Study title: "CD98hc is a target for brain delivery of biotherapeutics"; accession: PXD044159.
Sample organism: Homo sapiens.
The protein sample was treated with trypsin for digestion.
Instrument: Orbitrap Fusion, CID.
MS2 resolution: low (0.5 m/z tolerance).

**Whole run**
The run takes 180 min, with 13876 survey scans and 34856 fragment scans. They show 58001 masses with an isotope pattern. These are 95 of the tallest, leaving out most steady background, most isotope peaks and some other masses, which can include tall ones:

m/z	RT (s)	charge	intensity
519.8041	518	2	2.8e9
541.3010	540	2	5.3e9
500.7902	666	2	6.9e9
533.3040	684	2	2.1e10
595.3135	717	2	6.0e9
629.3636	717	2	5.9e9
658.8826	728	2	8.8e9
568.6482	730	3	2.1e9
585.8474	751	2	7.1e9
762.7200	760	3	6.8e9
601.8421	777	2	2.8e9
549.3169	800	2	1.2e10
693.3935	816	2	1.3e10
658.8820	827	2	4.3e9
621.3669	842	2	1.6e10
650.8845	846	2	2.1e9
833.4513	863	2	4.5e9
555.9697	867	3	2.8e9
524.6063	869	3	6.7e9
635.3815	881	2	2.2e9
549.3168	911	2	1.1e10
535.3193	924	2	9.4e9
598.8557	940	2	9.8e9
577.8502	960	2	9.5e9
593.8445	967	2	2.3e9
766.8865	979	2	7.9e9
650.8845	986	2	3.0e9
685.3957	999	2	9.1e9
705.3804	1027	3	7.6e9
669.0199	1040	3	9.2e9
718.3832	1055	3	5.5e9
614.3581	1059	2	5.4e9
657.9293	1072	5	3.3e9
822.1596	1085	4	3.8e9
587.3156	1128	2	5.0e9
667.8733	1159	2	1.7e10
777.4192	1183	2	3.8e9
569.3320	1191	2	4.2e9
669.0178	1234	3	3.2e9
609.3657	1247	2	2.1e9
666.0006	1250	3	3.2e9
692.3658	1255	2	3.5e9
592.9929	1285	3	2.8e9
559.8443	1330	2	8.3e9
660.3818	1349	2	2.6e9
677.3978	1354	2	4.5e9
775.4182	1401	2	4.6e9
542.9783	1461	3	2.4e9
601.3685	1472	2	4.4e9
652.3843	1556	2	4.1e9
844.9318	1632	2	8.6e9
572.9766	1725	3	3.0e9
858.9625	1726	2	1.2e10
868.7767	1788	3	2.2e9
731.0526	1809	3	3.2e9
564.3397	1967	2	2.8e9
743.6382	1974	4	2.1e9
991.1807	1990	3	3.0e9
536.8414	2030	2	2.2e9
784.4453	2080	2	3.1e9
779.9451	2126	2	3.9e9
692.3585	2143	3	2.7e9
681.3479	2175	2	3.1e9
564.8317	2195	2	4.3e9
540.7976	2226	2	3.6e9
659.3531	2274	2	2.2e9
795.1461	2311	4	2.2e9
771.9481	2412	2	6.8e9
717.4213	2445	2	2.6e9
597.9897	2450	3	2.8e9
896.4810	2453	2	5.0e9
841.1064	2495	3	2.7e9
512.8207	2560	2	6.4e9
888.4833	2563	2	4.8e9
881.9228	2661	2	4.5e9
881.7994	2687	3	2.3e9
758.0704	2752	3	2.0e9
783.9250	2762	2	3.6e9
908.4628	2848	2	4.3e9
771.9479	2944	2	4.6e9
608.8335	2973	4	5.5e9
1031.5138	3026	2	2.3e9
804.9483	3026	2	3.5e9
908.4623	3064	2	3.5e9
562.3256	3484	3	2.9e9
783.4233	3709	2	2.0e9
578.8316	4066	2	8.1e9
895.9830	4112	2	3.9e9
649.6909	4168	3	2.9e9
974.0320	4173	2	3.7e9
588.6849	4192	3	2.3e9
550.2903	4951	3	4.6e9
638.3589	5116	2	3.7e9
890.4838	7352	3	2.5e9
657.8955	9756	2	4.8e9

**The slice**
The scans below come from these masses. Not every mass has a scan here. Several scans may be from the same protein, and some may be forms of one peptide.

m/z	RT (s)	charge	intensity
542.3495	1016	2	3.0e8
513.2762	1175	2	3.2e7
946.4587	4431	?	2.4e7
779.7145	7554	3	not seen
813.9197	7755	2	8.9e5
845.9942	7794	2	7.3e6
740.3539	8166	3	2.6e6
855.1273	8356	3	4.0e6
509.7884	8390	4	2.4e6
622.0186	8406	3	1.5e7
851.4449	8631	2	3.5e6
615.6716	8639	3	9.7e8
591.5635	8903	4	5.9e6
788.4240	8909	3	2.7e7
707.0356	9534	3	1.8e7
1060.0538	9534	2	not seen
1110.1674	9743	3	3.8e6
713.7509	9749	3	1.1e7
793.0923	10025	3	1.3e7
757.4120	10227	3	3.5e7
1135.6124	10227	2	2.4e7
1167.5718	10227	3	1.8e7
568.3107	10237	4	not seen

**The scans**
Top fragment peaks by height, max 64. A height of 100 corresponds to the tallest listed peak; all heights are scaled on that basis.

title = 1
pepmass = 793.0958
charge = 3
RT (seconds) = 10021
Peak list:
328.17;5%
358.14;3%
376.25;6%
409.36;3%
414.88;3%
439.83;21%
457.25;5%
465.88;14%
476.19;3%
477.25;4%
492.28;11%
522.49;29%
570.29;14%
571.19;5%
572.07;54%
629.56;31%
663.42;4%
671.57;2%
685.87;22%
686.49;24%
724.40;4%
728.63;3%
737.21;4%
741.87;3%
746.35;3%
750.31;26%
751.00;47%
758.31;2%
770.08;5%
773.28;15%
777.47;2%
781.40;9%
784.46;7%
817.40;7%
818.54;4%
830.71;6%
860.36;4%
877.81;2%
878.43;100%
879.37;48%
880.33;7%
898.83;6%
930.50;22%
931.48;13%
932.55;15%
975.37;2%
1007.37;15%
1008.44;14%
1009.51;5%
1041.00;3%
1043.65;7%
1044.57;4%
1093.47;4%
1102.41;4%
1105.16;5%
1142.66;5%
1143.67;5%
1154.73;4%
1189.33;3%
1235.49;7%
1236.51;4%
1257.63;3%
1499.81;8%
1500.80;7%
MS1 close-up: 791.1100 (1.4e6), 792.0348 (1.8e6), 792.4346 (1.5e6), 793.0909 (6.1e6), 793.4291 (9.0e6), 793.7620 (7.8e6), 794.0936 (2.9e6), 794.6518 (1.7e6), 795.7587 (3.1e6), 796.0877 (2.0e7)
Fragment matches: 409.36 b5++; 439.83 y8++; 465.88 b6++; 476.19 y4; 492.28 b2; 522.49 b7++; 572.07 b8++; 629.56 b9++ or y17+++; 685.87 b10++; 746.35 b4; 750.31 b11++; 781.40 y7; 817.40 b5; 860.36 y8-H2O; 878.43 y8; 879.37 y8 isotope; 930.50 b6; 931.48 b6 isotope; 1007.37 y9; 1043.65 b7; 1044.57 b7 isotope; 1142.66 b8; 1235.49 y11; 1236.51 y11 isotope; 1257.63 b9; 1499.81 b11; 1500.80 b11 isotope
Assignment: (+229.16)-YVPR(+0.98)AILVDLEPGTM(+15.99)DSVR
ID confidence: 0.75
Runners-up: (+229.16)-YVPR(+0.98)AILVDLEP(+15.99)GTMDSVR, probability 0.10
The doubt is over which residue is modified.
Source protein: Tubulin beta-3 chain (TUBB3, Q13509) (or a close relative)

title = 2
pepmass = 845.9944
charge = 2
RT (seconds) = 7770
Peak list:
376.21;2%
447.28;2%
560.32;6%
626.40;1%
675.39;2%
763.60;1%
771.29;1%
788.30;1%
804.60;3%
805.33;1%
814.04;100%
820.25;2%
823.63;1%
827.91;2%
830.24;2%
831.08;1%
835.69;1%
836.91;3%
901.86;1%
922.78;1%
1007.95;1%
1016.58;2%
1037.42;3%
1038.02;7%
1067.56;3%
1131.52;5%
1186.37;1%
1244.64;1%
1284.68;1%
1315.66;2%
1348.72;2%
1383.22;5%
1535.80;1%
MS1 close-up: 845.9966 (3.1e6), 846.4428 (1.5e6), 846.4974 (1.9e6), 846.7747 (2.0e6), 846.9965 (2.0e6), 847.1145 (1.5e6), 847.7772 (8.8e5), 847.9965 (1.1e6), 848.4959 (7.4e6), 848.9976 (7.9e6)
Fragment matches: 376.21 y1; 447.28 y2; 560.32 y3; 804.60 y5; 836.91 parent-H2O++; 1131.52 b8; 1244.64 b9; 1315.66 b10
Assignment: (+229.16)-LGQM(+15.99)LVEDIAK(+229.16)
ID confidence: 0.90
Source protein: Glutathione hydrolase 5 proenzyme (GGT5, P36269)

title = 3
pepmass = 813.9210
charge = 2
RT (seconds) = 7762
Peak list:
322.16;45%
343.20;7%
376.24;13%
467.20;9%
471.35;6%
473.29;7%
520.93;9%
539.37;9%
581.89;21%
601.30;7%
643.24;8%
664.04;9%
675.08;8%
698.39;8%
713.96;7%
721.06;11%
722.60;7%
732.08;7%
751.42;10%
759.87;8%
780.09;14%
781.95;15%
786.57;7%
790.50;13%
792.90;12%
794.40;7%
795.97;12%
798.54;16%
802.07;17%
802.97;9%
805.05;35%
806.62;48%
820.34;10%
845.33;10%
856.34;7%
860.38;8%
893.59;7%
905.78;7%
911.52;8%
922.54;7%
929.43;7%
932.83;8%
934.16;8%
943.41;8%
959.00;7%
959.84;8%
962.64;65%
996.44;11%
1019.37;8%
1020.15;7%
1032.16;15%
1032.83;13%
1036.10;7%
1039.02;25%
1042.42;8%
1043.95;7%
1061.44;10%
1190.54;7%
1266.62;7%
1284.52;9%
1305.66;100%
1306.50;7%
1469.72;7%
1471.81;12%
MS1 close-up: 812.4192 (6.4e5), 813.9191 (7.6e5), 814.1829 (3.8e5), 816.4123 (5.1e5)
Fragment matches: 322.16 y2; 343.20 b1; 471.35 b2; 698.39 b4; 805.05 parent-H2O++; 845.33 b5; 929.43 y7; 1042.42 y8; 1061.44 b7; 1190.54 b8; 1266.62 y10-H2O; 1284.52 y10; 1305.66 b9; 1306.50 b9 isotope
Assignment: (+229.16)-IQNIFSEEDFR
ID confidence: 0.99
Source protein: 2-oxoglutarate and iron-dependent oxygenase domain-containing protein 3 (OGFOD3, Q6PK18)

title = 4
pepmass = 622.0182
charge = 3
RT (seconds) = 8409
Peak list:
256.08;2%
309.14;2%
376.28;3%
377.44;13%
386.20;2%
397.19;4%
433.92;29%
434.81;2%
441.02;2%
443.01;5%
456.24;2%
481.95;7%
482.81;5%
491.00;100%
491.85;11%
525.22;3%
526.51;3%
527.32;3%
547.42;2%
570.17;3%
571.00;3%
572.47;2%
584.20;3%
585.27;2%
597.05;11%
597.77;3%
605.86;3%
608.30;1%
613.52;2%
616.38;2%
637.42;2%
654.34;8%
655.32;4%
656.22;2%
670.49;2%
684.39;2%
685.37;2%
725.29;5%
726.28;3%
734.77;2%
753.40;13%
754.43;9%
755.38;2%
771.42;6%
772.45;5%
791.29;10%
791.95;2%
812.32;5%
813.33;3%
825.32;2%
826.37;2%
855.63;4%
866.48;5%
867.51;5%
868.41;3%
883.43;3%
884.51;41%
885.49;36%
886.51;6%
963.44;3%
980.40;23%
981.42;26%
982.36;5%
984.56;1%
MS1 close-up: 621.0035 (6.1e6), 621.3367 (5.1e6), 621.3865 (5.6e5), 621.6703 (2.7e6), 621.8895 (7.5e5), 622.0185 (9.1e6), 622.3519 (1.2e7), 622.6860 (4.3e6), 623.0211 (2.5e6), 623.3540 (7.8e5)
Fragment matches: 397.19 y3; 433.92 y8-NH3++ or b6-H2O++; 491.00 y9++; 525.22 y4; 547.42 y10++; 597.05 b10-H2O++; 605.86 b10++; 654.34 y5; 670.49 b11++; 684.39 b4; 725.29 y6; 753.40 b5-H2O; 771.42 b5; 791.29 b13++; 812.32 y7; 813.33 y7 isotope; 866.48 b6-H2O; 883.43 y8; 884.51 b6; 980.40 y9; 981.42 b7; 982.36 b7 isotope
Assignment: (+229.16)-VLELSIPASAEQIQH
ID confidence: 0.99
Source protein: Laminin subunit beta-2 (LAMB2, P55268)

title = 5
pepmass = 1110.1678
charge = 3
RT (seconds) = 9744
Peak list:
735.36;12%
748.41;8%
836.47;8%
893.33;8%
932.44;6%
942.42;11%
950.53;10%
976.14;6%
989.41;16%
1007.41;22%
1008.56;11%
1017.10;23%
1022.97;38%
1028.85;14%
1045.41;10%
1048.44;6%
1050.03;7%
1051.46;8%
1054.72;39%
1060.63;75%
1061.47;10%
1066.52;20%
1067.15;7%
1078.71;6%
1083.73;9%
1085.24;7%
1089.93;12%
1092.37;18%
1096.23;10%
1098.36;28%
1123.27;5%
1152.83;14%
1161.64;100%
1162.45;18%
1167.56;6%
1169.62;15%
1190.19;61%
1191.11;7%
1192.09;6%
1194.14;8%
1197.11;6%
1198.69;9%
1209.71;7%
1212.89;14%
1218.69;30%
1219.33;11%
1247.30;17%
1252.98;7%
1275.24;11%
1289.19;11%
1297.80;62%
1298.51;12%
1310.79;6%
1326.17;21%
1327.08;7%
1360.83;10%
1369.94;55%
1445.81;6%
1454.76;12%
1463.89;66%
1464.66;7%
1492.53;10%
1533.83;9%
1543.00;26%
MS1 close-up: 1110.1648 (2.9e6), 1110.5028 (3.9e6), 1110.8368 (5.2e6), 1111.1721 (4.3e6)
Fragment matches: 735.36 y8; 836.47 y9; 893.33 y10; 932.44 y11-H2O; 950.53 y11; 989.41 y12-H2O; 1007.41 y12; 1008.56 y12 isotope; 1066.52 y22++; 1161.64 b17++; 1190.19 b18++; 1209.71 b19-H2O++; 1218.69 b19++; 1247.30 b20++; 1275.24 y25-H2O++; 1297.80 b21++; 1326.17 b22++; 1360.83 b23-H2O++; 1369.94 b23++; 1445.81 y16; 1454.76 b25-H2O++; 1463.89 b25++; 1492.53 b26++; 1533.83 b27-H2O++; 1543.00 b27++
Assignment: (+229.16)-EC(+57.02)ENC(+57.02)DC(+57.02)LQGFQLTHSLGGGTGSGMGTLL
ID confidence: 0.99
Source protein: Tubulin beta-3 chain (TUBB3, Q13509)

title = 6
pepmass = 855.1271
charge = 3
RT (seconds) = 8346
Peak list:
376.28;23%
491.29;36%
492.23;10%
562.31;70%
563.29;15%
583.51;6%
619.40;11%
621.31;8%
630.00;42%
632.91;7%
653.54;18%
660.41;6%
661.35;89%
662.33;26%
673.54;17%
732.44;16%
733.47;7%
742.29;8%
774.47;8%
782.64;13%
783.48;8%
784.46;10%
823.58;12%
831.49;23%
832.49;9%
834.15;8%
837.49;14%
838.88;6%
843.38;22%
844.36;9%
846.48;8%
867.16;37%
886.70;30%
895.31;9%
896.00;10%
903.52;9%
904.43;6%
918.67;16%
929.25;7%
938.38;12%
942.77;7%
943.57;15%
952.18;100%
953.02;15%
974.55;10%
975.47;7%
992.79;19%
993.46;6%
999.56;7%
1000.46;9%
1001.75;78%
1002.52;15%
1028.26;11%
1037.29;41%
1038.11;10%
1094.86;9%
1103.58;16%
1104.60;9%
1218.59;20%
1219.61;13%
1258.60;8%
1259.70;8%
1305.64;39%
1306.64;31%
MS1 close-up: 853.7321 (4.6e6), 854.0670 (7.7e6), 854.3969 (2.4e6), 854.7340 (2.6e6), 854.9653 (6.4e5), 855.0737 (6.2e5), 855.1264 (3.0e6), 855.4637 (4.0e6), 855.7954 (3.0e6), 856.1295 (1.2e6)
Fragment matches: 376.28 y1; 491.29 y2; 492.23 y2 isotope; 562.31 y3; 563.29 y3 isotope; 619.40 b3; 630.00 y10++; 653.54 b10++; 661.35 y4; 662.33 y4 isotope; 673.54 y11++; 732.44 b4; 733.47 b4 isotope; 774.47 y5; 823.58 b13++; 831.49 y6; 832.49 y6 isotope; 867.16 b14++; 895.31 b15++; 903.52 b6; 904.43 b6 isotope; 952.18 b16++; 974.55 b7; 975.47 b7 isotope; 1001.75 b17++; 1037.29 b18++; 1094.86 b19++; 1103.58 b8; 1104.60 b8 isotope; 1218.59 b9; 1219.61 b9 isotope; 1258.60 y10; 1259.70 y10 isotope; 1305.64 b10; 1306.64 b10 isotope
Assignment: (+229.16)-YLLLGNAEDSPDQSGIVADK(+229.16)
ID confidence: 0.99
Source protein: Netrin-1 (NTN1, O95631)

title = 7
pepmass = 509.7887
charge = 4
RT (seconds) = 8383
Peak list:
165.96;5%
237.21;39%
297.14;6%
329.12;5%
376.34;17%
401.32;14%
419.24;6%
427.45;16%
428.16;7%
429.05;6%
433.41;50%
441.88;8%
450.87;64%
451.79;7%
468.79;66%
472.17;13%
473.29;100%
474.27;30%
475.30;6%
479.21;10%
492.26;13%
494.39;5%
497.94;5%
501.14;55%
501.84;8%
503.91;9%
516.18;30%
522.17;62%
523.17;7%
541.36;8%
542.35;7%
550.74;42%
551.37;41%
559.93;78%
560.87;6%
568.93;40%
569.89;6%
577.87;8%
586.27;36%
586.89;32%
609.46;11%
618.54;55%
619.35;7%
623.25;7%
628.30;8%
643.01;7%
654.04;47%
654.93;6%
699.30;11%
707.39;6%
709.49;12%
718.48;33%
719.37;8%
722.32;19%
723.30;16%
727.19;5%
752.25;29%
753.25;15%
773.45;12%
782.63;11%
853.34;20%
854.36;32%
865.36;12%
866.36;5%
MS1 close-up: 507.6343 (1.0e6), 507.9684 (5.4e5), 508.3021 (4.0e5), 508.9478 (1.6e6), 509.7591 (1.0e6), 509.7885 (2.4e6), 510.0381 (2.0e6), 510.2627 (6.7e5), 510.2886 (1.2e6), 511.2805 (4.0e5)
Fragment matches: 237.21 y2++; 376.34 y1; 401.32 y5++; 450.87 y6++; 473.29 y2; 474.27 y2 isotope; 494.39 b2; 550.74 y8++; 559.93 b8-H2O++; 568.93 b8++; 586.27 y9++; 609.46 b9-H2O++; 618.54 b9++; 623.25 b3; 643.01 y10++; 654.04 b10++; 707.39 y11++; 709.49 b11-H2O++; 718.48 b11++; 752.25 b4; 753.25 b4 isotope; 773.45 b12-H2O++; 782.63 b12++; 853.34 y13++; 865.36 b5; 866.36 b5 isotope
Assignment: (+229.16)-TYEEIASLVAEQPK(+229.16)
ID confidence: 0.99
Source protein: Sorting nexin-9 (SNX9, Q9Y5X1)

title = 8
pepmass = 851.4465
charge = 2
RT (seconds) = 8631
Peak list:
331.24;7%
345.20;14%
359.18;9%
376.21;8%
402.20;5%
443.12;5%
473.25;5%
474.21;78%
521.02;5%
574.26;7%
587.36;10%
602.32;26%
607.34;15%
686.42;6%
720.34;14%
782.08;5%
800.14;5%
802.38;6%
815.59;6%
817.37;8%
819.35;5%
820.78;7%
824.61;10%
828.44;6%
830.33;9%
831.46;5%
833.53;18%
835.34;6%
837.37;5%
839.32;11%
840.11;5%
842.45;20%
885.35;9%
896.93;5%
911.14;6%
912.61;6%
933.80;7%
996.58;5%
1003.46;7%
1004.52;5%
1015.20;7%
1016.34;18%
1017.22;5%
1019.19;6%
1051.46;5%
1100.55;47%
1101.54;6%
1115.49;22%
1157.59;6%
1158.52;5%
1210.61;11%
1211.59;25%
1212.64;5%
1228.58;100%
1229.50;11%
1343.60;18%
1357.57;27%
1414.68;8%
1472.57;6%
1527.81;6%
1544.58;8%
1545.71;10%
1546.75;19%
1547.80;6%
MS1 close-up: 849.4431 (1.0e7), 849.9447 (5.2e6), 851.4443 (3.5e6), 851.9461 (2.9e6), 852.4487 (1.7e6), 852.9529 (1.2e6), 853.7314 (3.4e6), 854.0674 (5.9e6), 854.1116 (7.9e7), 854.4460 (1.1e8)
Fragment matches: 331.24 a1; 345.20 y3; 359.18 b1; 474.21 y4 or b2; 574.26 a3; 587.36 y5; 602.32 b3; 686.42 y6; 817.37 y7; 842.45 parent-H2O++; 885.35 b5; 1003.46 y8; 1004.52 y8 isotope; 1016.34 b6; 1017.22 b6 isotope; 1100.55 y9; 1101.54 y9 isotope; 1115.49 b7; 1210.61 b8-H2O or y10-H2O; 1211.59 b8-NH3 or y10-NH3; 1228.58 y10; 1229.50 y10 isotope; 1343.60 y11; 1357.57 b9; 1414.68 b10; 1527.81 b11
Assignment: (+229.16)-EDQPWMVIEGIR
ID confidence: 0.99
Source protein: Fibronectin type III and SPRY domain-containing protein 1 (FSD1, Q9BTV5)

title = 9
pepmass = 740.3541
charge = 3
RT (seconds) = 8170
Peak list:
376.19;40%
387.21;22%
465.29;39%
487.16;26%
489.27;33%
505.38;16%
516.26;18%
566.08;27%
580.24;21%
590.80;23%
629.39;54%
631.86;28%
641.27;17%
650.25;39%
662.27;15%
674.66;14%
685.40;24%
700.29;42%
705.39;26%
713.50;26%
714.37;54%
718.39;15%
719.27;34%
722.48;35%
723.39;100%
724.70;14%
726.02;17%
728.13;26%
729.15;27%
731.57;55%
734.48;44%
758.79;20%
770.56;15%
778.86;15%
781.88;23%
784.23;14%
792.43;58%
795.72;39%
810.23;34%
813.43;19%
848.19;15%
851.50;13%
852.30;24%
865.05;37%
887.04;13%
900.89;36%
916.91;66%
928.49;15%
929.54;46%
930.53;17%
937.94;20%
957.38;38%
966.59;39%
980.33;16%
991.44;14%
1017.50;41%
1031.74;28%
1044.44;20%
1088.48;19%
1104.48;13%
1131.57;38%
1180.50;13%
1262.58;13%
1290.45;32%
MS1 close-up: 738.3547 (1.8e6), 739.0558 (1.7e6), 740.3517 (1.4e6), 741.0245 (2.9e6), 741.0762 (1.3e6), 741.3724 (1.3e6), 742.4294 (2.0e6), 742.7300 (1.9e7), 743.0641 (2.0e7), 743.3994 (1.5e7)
Fragment matches: 387.21 y3; 465.29 y7++; 487.16 b3; 516.26 y4; 629.39 y5; 631.86 y10++; 650.25 b4; 705.39 y11++ or b10-H2O++; 714.37 b10++; 734.48 parent-H2O+++; 792.43 y6; 795.72 b11++; 810.23 b5; 852.30 b12++; 916.91 b13++; 929.54 y7; 930.53 y7 isotope; 937.94 y15++; 957.38 b6; 966.59 b14++; 1044.44 y8; 1088.48 b7; 1131.57 y9; 1262.58 y10; 1290.45 b9
Assignment: (+229.16)-DAAYC(+57.02)FMSDHYLEVLR
ID confidence: 0.99
Source protein: Kelch repeat and BTB domain-containing protein 11 (KBTBD11, O94819)

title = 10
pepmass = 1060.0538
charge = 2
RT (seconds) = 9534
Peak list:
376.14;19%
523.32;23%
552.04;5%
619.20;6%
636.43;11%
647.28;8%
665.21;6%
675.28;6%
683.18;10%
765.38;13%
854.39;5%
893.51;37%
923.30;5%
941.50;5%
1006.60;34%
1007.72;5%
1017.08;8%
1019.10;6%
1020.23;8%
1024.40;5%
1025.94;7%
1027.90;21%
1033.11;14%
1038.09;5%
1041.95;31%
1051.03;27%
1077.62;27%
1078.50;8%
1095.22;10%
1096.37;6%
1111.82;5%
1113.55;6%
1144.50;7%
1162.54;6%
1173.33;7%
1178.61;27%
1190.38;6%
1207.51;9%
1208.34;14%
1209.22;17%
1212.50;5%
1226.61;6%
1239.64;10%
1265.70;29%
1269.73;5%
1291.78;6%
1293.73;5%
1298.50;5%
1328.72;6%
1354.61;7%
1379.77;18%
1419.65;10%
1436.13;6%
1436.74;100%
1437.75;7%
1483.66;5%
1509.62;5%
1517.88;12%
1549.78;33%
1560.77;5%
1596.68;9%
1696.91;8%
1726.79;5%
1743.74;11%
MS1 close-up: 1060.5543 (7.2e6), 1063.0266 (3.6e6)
Fragment matches: 376.14 y1; 523.32 y2; 552.04 b5-H2O; 636.43 y3; 665.21 b6-H2O; 683.18 b6; 765.38 y4; 854.39 b8; 893.51 y5; 923.30 b9-H2O; 941.50 b9; 1006.60 y6; 1007.72 y6 isotope; 1024.40 b10-H2O; 1051.03 parent-H2O++; 1077.62 y7; 1078.50 y7 isotope; 1113.55 b11; 1178.61 y8; 1226.61 b12; 1265.70 y9; 1354.61 b13; 1379.77 y10; 1419.65 y11-NH3; 1436.74 y11; 1437.75 y11 isotope; 1483.66 b14; 1549.78 y12; 1596.68 b15; 1696.91 y13; 1726.79 b16-NH3; 1743.74 b16
Assignment: M(+15.99)SSTFIGNSTAIQELFK(+229.16)
ID confidence: 0.99
Source protein: Tubulin beta-3 chain (TUBB3, Q13509)

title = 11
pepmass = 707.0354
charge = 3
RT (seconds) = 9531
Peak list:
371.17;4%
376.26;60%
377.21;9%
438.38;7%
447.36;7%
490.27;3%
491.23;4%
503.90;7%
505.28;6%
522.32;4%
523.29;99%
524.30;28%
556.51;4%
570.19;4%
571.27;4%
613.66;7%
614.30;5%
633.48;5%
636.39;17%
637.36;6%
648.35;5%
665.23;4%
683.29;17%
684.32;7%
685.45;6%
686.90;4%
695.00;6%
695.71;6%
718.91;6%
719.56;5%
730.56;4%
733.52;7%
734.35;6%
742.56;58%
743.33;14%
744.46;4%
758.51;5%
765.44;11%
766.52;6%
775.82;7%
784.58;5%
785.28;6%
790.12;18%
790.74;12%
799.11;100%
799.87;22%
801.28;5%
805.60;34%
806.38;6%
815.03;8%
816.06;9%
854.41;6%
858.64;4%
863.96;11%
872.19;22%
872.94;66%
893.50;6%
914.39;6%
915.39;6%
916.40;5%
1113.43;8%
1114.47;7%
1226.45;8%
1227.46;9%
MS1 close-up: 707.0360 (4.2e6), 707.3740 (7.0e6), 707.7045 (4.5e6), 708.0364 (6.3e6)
Same neutral mass as scan 10, at another charge and at about the same time. The peaks in common include that scan's b8, b11, b12, y1, y2, y3, y4 and y5.
Fragment matches: 376.26 y1; 377.21 y1 isotope; 505.28 y2-H2O; 523.29 y2; 524.30 y2 isotope; 570.19 b5; 633.48 y9++; 636.39 y3; 637.36 y3 isotope; 665.23 b6-H2O; 683.29 b6; 684.32 b6 isotope; 718.91 y11++; 742.56 b14++; 765.44 y4; 766.52 y4 isotope; 790.12 b15-H2O++; 799.11 b15++; 854.41 b8; 872.19 b16++; 893.50 y5; 1113.43 b11; 1114.47 b11 isotope; 1226.45 b12
Assignment: M(+15.99)SSTFIGNSTAIQELFK(+229.16)
ID confidence: 0.99
Source protein: Tubulin beta-3 chain (TUBB3, Q13509)

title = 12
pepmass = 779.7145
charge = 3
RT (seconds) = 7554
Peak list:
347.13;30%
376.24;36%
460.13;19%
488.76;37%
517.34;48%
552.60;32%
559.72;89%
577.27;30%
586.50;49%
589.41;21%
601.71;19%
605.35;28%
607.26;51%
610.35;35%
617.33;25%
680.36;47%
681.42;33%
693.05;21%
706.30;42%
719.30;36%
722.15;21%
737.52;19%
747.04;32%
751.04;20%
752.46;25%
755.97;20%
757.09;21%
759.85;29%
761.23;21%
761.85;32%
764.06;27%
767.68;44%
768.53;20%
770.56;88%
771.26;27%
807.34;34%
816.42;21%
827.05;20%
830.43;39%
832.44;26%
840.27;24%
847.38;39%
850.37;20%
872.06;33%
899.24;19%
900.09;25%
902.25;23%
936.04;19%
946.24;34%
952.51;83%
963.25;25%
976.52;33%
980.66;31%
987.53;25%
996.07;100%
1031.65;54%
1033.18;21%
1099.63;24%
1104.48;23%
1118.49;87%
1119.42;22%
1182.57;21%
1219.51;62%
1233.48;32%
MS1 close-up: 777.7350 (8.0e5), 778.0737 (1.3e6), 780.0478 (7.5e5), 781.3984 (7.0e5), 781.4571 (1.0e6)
Fragment matches: 347.13 y3; 559.72 y10++; 577.27 y5; 605.35 b3; 610.35 b9++; 617.33 y11++; 706.30 y6; 719.30 b4; 759.85 b12++; 807.34 b13-H2O++; 816.42 b13++; 847.38 b5; 872.06 b14-H2O++; 946.24 b15++; 976.52 b6; 996.07 b16++; 1031.65 b17++; 1104.48 b8; 1118.49 y10; 1119.42 y10 isotope; 1219.51 b9; 1233.48 y11
Assignment: (+229.16)-DFLNQEGADPDSIEMVATR
ID confidence: 0.99
Source protein: Laminin subunit beta-2 (LAMB2, P55268)

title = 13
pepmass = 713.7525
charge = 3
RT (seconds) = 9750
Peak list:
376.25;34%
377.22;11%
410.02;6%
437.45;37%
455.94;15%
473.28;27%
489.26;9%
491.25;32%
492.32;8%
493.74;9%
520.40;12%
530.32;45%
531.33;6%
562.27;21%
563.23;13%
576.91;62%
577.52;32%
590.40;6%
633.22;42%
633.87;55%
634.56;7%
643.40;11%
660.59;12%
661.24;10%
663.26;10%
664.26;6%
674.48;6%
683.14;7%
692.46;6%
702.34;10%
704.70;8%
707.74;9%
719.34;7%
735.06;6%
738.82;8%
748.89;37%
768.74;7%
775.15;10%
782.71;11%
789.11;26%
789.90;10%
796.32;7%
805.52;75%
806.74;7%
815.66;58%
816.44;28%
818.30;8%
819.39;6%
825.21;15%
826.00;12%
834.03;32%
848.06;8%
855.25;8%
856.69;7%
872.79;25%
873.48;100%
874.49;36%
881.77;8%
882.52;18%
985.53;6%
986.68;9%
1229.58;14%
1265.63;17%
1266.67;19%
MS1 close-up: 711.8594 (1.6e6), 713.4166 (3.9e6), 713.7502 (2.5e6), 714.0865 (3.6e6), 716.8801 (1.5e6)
Fragment matches: 376.25 y1; 377.22 y1 isotope; 455.94 y7++; 473.28 y2; 520.40 y8++; 530.32 y3; 531.33 y3 isotope; 577.52 y9++; 643.40 y4; 692.46 b11++; 702.34 b4; 707.74 parent-H2O+++; 719.34 y12++; 748.89 b12++; 805.52 b13++; 834.03 b14++; 873.48 b15-H2O++; 985.53 b7; 1229.58 b9
Assignment: (+229.16)-ELETVLADEPGLLGPK(+229.16)
ID confidence: 0.90
Source protein: Nck-associated protein 1-like (NCKAP1L, P55160)

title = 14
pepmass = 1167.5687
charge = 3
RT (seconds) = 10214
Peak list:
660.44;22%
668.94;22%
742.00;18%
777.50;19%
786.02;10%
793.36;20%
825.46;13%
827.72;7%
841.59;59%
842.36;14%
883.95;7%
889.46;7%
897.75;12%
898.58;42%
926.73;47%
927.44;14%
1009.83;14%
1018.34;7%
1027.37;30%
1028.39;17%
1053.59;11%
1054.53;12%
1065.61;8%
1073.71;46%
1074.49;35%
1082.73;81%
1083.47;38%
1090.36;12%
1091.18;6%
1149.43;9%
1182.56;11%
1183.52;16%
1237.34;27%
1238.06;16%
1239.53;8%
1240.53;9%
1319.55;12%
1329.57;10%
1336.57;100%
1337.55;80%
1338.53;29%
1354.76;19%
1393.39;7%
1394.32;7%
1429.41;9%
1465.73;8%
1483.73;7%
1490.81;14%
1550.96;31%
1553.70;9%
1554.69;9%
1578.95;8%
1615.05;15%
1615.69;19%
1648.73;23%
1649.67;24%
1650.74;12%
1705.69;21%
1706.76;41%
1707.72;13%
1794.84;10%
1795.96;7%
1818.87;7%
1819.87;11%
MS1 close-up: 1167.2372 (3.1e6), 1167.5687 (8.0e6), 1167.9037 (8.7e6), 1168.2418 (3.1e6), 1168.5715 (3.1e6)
Fragment matches: 660.44 b9++; 668.94 y12++; 742.00 b10++; 777.50 b11++; 793.36 b5; 825.46 y15++; 841.59 b12++; 926.73 b14++; 1018.34 b16++; 1027.37 y9; 1028.39 y9 isotope; 1053.59 b7; 1083.47 b17++; 1182.56 b8; 1237.34 b20++; 1239.53 y11; 1319.55 b9; 1329.57 b22++; 1336.57 y12; 1337.55 y12 isotope; 1354.76 y24++; 1429.41 b24++; 1465.73 y13; 1550.96 b26++; 1553.70 b11; 1554.69 b11 isotope; 1578.95 y28++; 1615.69 b27++; 1706.76 y16; 1707.72 y16 isotope; 1794.84 b13; 1795.96 b13 isotope; 1819.87 y17
Assignment: (+229.16)-DYLGDFIEHYAQLGPSQ(+0.98)PPDLAQAQDEPR
ID confidence: 0.50
Runners-up: (+229.16)-DYLGDFIEHYAQLGPSQPPDLAQ(+0.98)AQDEPR, probability 0.20; (+229.16)-DYLGDFIEHYAQLGPSQPPDLAQAQ(+0.98)DEPR, probability 0.15
The doubt is over which residue is modified.
Source protein: Transcriptional activator protein Pur-alpha (PURA, Q00577)

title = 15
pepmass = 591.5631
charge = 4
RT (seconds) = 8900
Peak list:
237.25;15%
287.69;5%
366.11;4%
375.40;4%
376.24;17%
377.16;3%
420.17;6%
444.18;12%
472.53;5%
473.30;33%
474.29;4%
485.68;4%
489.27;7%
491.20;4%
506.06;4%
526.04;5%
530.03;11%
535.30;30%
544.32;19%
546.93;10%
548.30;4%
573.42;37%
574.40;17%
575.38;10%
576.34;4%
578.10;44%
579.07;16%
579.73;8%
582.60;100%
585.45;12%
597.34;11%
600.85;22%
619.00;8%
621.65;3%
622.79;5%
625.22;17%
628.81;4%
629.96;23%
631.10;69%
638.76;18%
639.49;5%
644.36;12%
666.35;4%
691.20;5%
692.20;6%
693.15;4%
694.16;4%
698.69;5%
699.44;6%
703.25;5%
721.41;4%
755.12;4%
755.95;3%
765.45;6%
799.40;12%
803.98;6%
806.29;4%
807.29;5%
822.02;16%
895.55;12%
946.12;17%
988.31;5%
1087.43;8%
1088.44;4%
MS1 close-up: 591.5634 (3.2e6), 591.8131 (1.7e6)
Fragment matches: 237.25 y2++; 287.69 y3++; 376.24 y1; 377.16 y1 isotope; 444.18 b8++; 473.30 y2; 474.29 y2 isotope; 535.30 b10-H2O++; 544.32 b10++; 582.60 y8++; 600.85 b11++; 629.96 y9-H2O++; 638.76 y9++; 644.36 b12++; 703.25 b6; 721.41 y4; 765.45 b14++; 822.02 b15++ or y13-H2O++; 895.55 b16++; 946.12 b17++; 988.31 b9; 1087.43 b10; 1088.44 b10 isotope
Assignment: FPEEEAPSTVLSQNLFTPK(+229.16)
ID confidence: 0.99
Source protein: Dolichyl-diphosphooligosaccharide--protein glycosyltransferase subunit 2 (RPN2, P04844)

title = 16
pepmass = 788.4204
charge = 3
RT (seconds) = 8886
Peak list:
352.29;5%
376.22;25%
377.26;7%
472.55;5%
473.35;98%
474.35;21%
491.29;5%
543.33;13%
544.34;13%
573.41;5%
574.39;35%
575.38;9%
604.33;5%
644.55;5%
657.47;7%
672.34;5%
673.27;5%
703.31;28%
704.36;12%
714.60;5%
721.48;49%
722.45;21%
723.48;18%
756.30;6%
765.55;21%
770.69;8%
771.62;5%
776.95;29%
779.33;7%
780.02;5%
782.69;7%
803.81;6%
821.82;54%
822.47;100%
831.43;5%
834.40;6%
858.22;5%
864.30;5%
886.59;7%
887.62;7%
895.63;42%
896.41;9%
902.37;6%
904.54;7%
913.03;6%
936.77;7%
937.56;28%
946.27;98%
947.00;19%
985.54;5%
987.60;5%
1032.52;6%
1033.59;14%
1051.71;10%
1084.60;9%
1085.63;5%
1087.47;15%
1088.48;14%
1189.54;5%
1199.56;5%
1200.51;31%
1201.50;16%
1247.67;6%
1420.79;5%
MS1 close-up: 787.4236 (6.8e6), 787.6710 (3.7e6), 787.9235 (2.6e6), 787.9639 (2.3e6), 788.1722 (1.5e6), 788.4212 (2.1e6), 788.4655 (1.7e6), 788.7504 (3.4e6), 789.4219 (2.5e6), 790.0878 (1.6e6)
Same neutral mass as scan 15, at another charge and at about the same time. Recurring here: scan 15's b10, b12++, b14++, b16++, b17++, y1, y2 and y4.
Fragment matches: 376.22 y1; 377.26 y1 isotope; 473.35 y2; 474.35 y2 isotope; 574.39 y3; 575.38 y3 isotope; 644.55 b12++; 703.31 b6; 704.36 b6 isotope; 721.48 y4; 722.45 y4 isotope; 765.55 b14++; 821.82 b15++; 834.40 y5; 886.59 b16-H2O++; 895.63 b16++; 946.27 b17++; 985.54 b18-H2O++; 1087.47 b10; 1200.51 b11; 1201.50 b11 isotope
Assignment: FPEEEAPSTVLSQNLFTPK(+229.16)
ID confidence: 0.99
Source protein: Dolichyl-diphosphooligosaccharide--protein glycosyltransferase subunit 2 (RPN2, P04844)

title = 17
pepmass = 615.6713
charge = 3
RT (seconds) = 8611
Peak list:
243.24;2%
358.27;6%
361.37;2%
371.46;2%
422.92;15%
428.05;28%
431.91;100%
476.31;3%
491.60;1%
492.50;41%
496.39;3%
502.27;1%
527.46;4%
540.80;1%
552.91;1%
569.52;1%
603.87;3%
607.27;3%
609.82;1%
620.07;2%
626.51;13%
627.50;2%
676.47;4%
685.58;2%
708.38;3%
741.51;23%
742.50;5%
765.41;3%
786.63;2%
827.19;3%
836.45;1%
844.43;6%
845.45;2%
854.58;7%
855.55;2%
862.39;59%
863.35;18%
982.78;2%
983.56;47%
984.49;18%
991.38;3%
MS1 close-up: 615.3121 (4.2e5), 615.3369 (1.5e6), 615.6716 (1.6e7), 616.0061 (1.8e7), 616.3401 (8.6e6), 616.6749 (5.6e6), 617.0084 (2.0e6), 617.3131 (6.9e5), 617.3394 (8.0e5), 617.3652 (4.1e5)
Fragment matches: 422.92 y8-H2O++; 428.05 b6++; 431.91 y8++; 476.31 y4; 492.50 b7++; 496.39 y9++; 527.46 b3; 607.27 y5; 620.07 b10++; 626.51 b4; 627.50 b4 isotope; 676.47 b11-H2O++; 685.58 b11++; 708.38 y6; 741.51 b5; 742.50 b5 isotope; 765.41 y7; 844.43 y8-H2O; 854.58 b6; 855.55 b6 isotope; 862.39 y8; 863.35 y8 isotope; 983.56 b7; 984.49 b7 isotope; 991.38 y9
Assignment: (+229.16)-AILVDLEPGTMDSVR
ID confidence: 0.99
Source protein: Tubulin beta-3 chain (TUBB3, Q13509) (or a close relative)

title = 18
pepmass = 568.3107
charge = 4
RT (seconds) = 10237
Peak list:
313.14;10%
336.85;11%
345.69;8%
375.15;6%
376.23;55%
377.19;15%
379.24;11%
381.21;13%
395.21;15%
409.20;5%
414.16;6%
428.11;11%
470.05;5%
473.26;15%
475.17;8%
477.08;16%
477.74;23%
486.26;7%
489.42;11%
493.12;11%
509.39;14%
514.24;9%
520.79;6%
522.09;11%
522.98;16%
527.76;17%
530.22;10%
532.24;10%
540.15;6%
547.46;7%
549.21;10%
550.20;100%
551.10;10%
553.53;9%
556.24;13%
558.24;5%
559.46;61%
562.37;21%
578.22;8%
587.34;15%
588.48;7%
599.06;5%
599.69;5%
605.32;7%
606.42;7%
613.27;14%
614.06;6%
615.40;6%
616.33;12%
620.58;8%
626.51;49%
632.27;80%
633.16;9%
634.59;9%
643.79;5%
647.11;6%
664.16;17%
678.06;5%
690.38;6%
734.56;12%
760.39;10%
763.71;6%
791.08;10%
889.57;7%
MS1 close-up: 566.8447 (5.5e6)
Fragment matches: 345.69 y4++; 376.23 y1; 377.19 y1 isotope; 414.16 b4; 475.17 y2; 549.21 b10++; 562.37 y3; 613.27 b6 or b11++; 643.79 y9++; 690.38 y4; 734.56 b13++; 791.08 b14++
Assignment: GQVEQANQELQELIQSVK(+229.16)
ID confidence: 0.99
Source protein: Laminin subunit beta-2 (LAMB2, P55268)

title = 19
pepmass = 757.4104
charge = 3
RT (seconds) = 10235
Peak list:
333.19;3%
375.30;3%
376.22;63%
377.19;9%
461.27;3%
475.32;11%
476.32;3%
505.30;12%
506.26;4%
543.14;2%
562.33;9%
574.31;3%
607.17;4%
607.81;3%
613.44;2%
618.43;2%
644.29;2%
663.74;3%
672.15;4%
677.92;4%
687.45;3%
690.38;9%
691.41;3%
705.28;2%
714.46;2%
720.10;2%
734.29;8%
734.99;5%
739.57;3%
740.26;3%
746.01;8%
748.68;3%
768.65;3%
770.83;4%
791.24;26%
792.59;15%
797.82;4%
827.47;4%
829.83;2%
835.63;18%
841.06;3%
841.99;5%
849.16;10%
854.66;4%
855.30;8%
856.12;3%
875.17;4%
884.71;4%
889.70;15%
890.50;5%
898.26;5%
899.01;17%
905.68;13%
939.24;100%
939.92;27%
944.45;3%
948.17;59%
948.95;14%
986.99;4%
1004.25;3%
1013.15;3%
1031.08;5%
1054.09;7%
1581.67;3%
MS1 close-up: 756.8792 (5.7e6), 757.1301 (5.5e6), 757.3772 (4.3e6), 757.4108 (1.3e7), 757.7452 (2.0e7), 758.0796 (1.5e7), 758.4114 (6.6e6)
The same neutral mass as scan 18, at another charge and at about the same time. The peaks in common include scan 18's b13++, b14++, y1, y2, y3 and y4.
Fragment matches: 376.22 y1; 377.19 y1 isotope; 475.32 y2; 476.32 y2 isotope; 562.33 y3; 677.92 b12++; 690.38 y4; 691.41 y4 isotope; 734.29 b13++; 791.24 b14++; 855.30 b8; 856.12 b8 isotope; 889.70 b16-H2O++; 939.24 b17-H2O++; 948.17 b17++
Assignment: GQVEQANQELQELIQSVK(+229.16)
ID confidence: 0.90
Source protein: Laminin subunit beta-2 (LAMB2, P55268)

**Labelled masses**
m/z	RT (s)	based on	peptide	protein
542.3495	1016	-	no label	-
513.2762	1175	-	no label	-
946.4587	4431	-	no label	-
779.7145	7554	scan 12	(+229.16)-DFLNQEGADPDSIEMVATR	LAMB2
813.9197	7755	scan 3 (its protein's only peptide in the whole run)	(+229.16)-IQNIFSEEDFR	OGFOD3 (rests on one peptide)
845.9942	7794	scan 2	(+229.16)-LGQM(+15.99)LVEDIAK(+229.16)	GGT5
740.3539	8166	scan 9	(+229.16)-DAAYC(+57.02)FMSDHYLEVLR	KBTBD11
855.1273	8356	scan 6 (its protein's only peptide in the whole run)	(+229.16)-YLLLGNAEDSPDQSGIVADK(+229.16)	NTN1 (rests on one peptide)
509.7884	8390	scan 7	(+229.16)-TYEEIASLVAEQPK(+229.16)	SNX9
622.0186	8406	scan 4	(+229.16)-VLELSIPASAEQIQH	LAMB2
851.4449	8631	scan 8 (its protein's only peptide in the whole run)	(+229.16)-EDQPWMVIEGIR	FSD1 (rests on one peptide)
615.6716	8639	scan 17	(+229.16)-AILVDLEPGTMDSVR	TUBB3 (or a close relative)
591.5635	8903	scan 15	FPEEEAPSTVLSQNLFTPK(+229.16)	RPN2
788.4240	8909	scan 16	FPEEEAPSTVLSQNLFTPK(+229.16)	RPN2
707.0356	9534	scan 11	M(+15.99)SSTFIGNSTAIQELFK(+229.16)	TUBB3
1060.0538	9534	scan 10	M(+15.99)SSTFIGNSTAIQELFK(+229.16)	TUBB3
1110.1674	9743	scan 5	(+229.16)-EC(+57.02)ENC(+57.02)DC(+57.02)LQGFQLTHSLGGGTGSGMGTLL	TUBB3
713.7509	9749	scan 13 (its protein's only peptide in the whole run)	(+229.16)-ELETVLADEPGLLGPK(+229.16)	NCKAP1L (rests on one peptide)
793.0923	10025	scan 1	(+229.16)-YVPR(+0.98)AILVDLEPGTM(+15.99)DSVR (site uncertain)	TUBB3 (or a close relative)
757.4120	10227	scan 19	GQVEQANQELQELIQSVK(+229.16)	LAMB2
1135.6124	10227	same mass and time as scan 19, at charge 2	GQVEQANQELQELIQSVK(+229.16)	LAMB2
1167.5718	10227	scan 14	(+229.16)-DYLGDFIEHYAQLGPSQ(+0.98)PPDLAQAQDEPR (site uncertain)	PURA
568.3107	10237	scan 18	GQVEQANQELQELIQSVK(+229.16)	LAMB2

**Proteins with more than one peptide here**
- Scans 1, 5, 10, 11 and 17: 4 peptides of Tubulin beta-3 chain (TUBB3, Q13509). These scans cover residues 59-77, 123-151 and 363-379 of its 450 residues. 2 of the peptides could also come from a close relative.
- Scans 4, 12, 18 and 19: 3 peptides of Laminin subunit beta-2 (LAMB2, P55268). These scans cover residues 1503-1554 of its 1798 residues.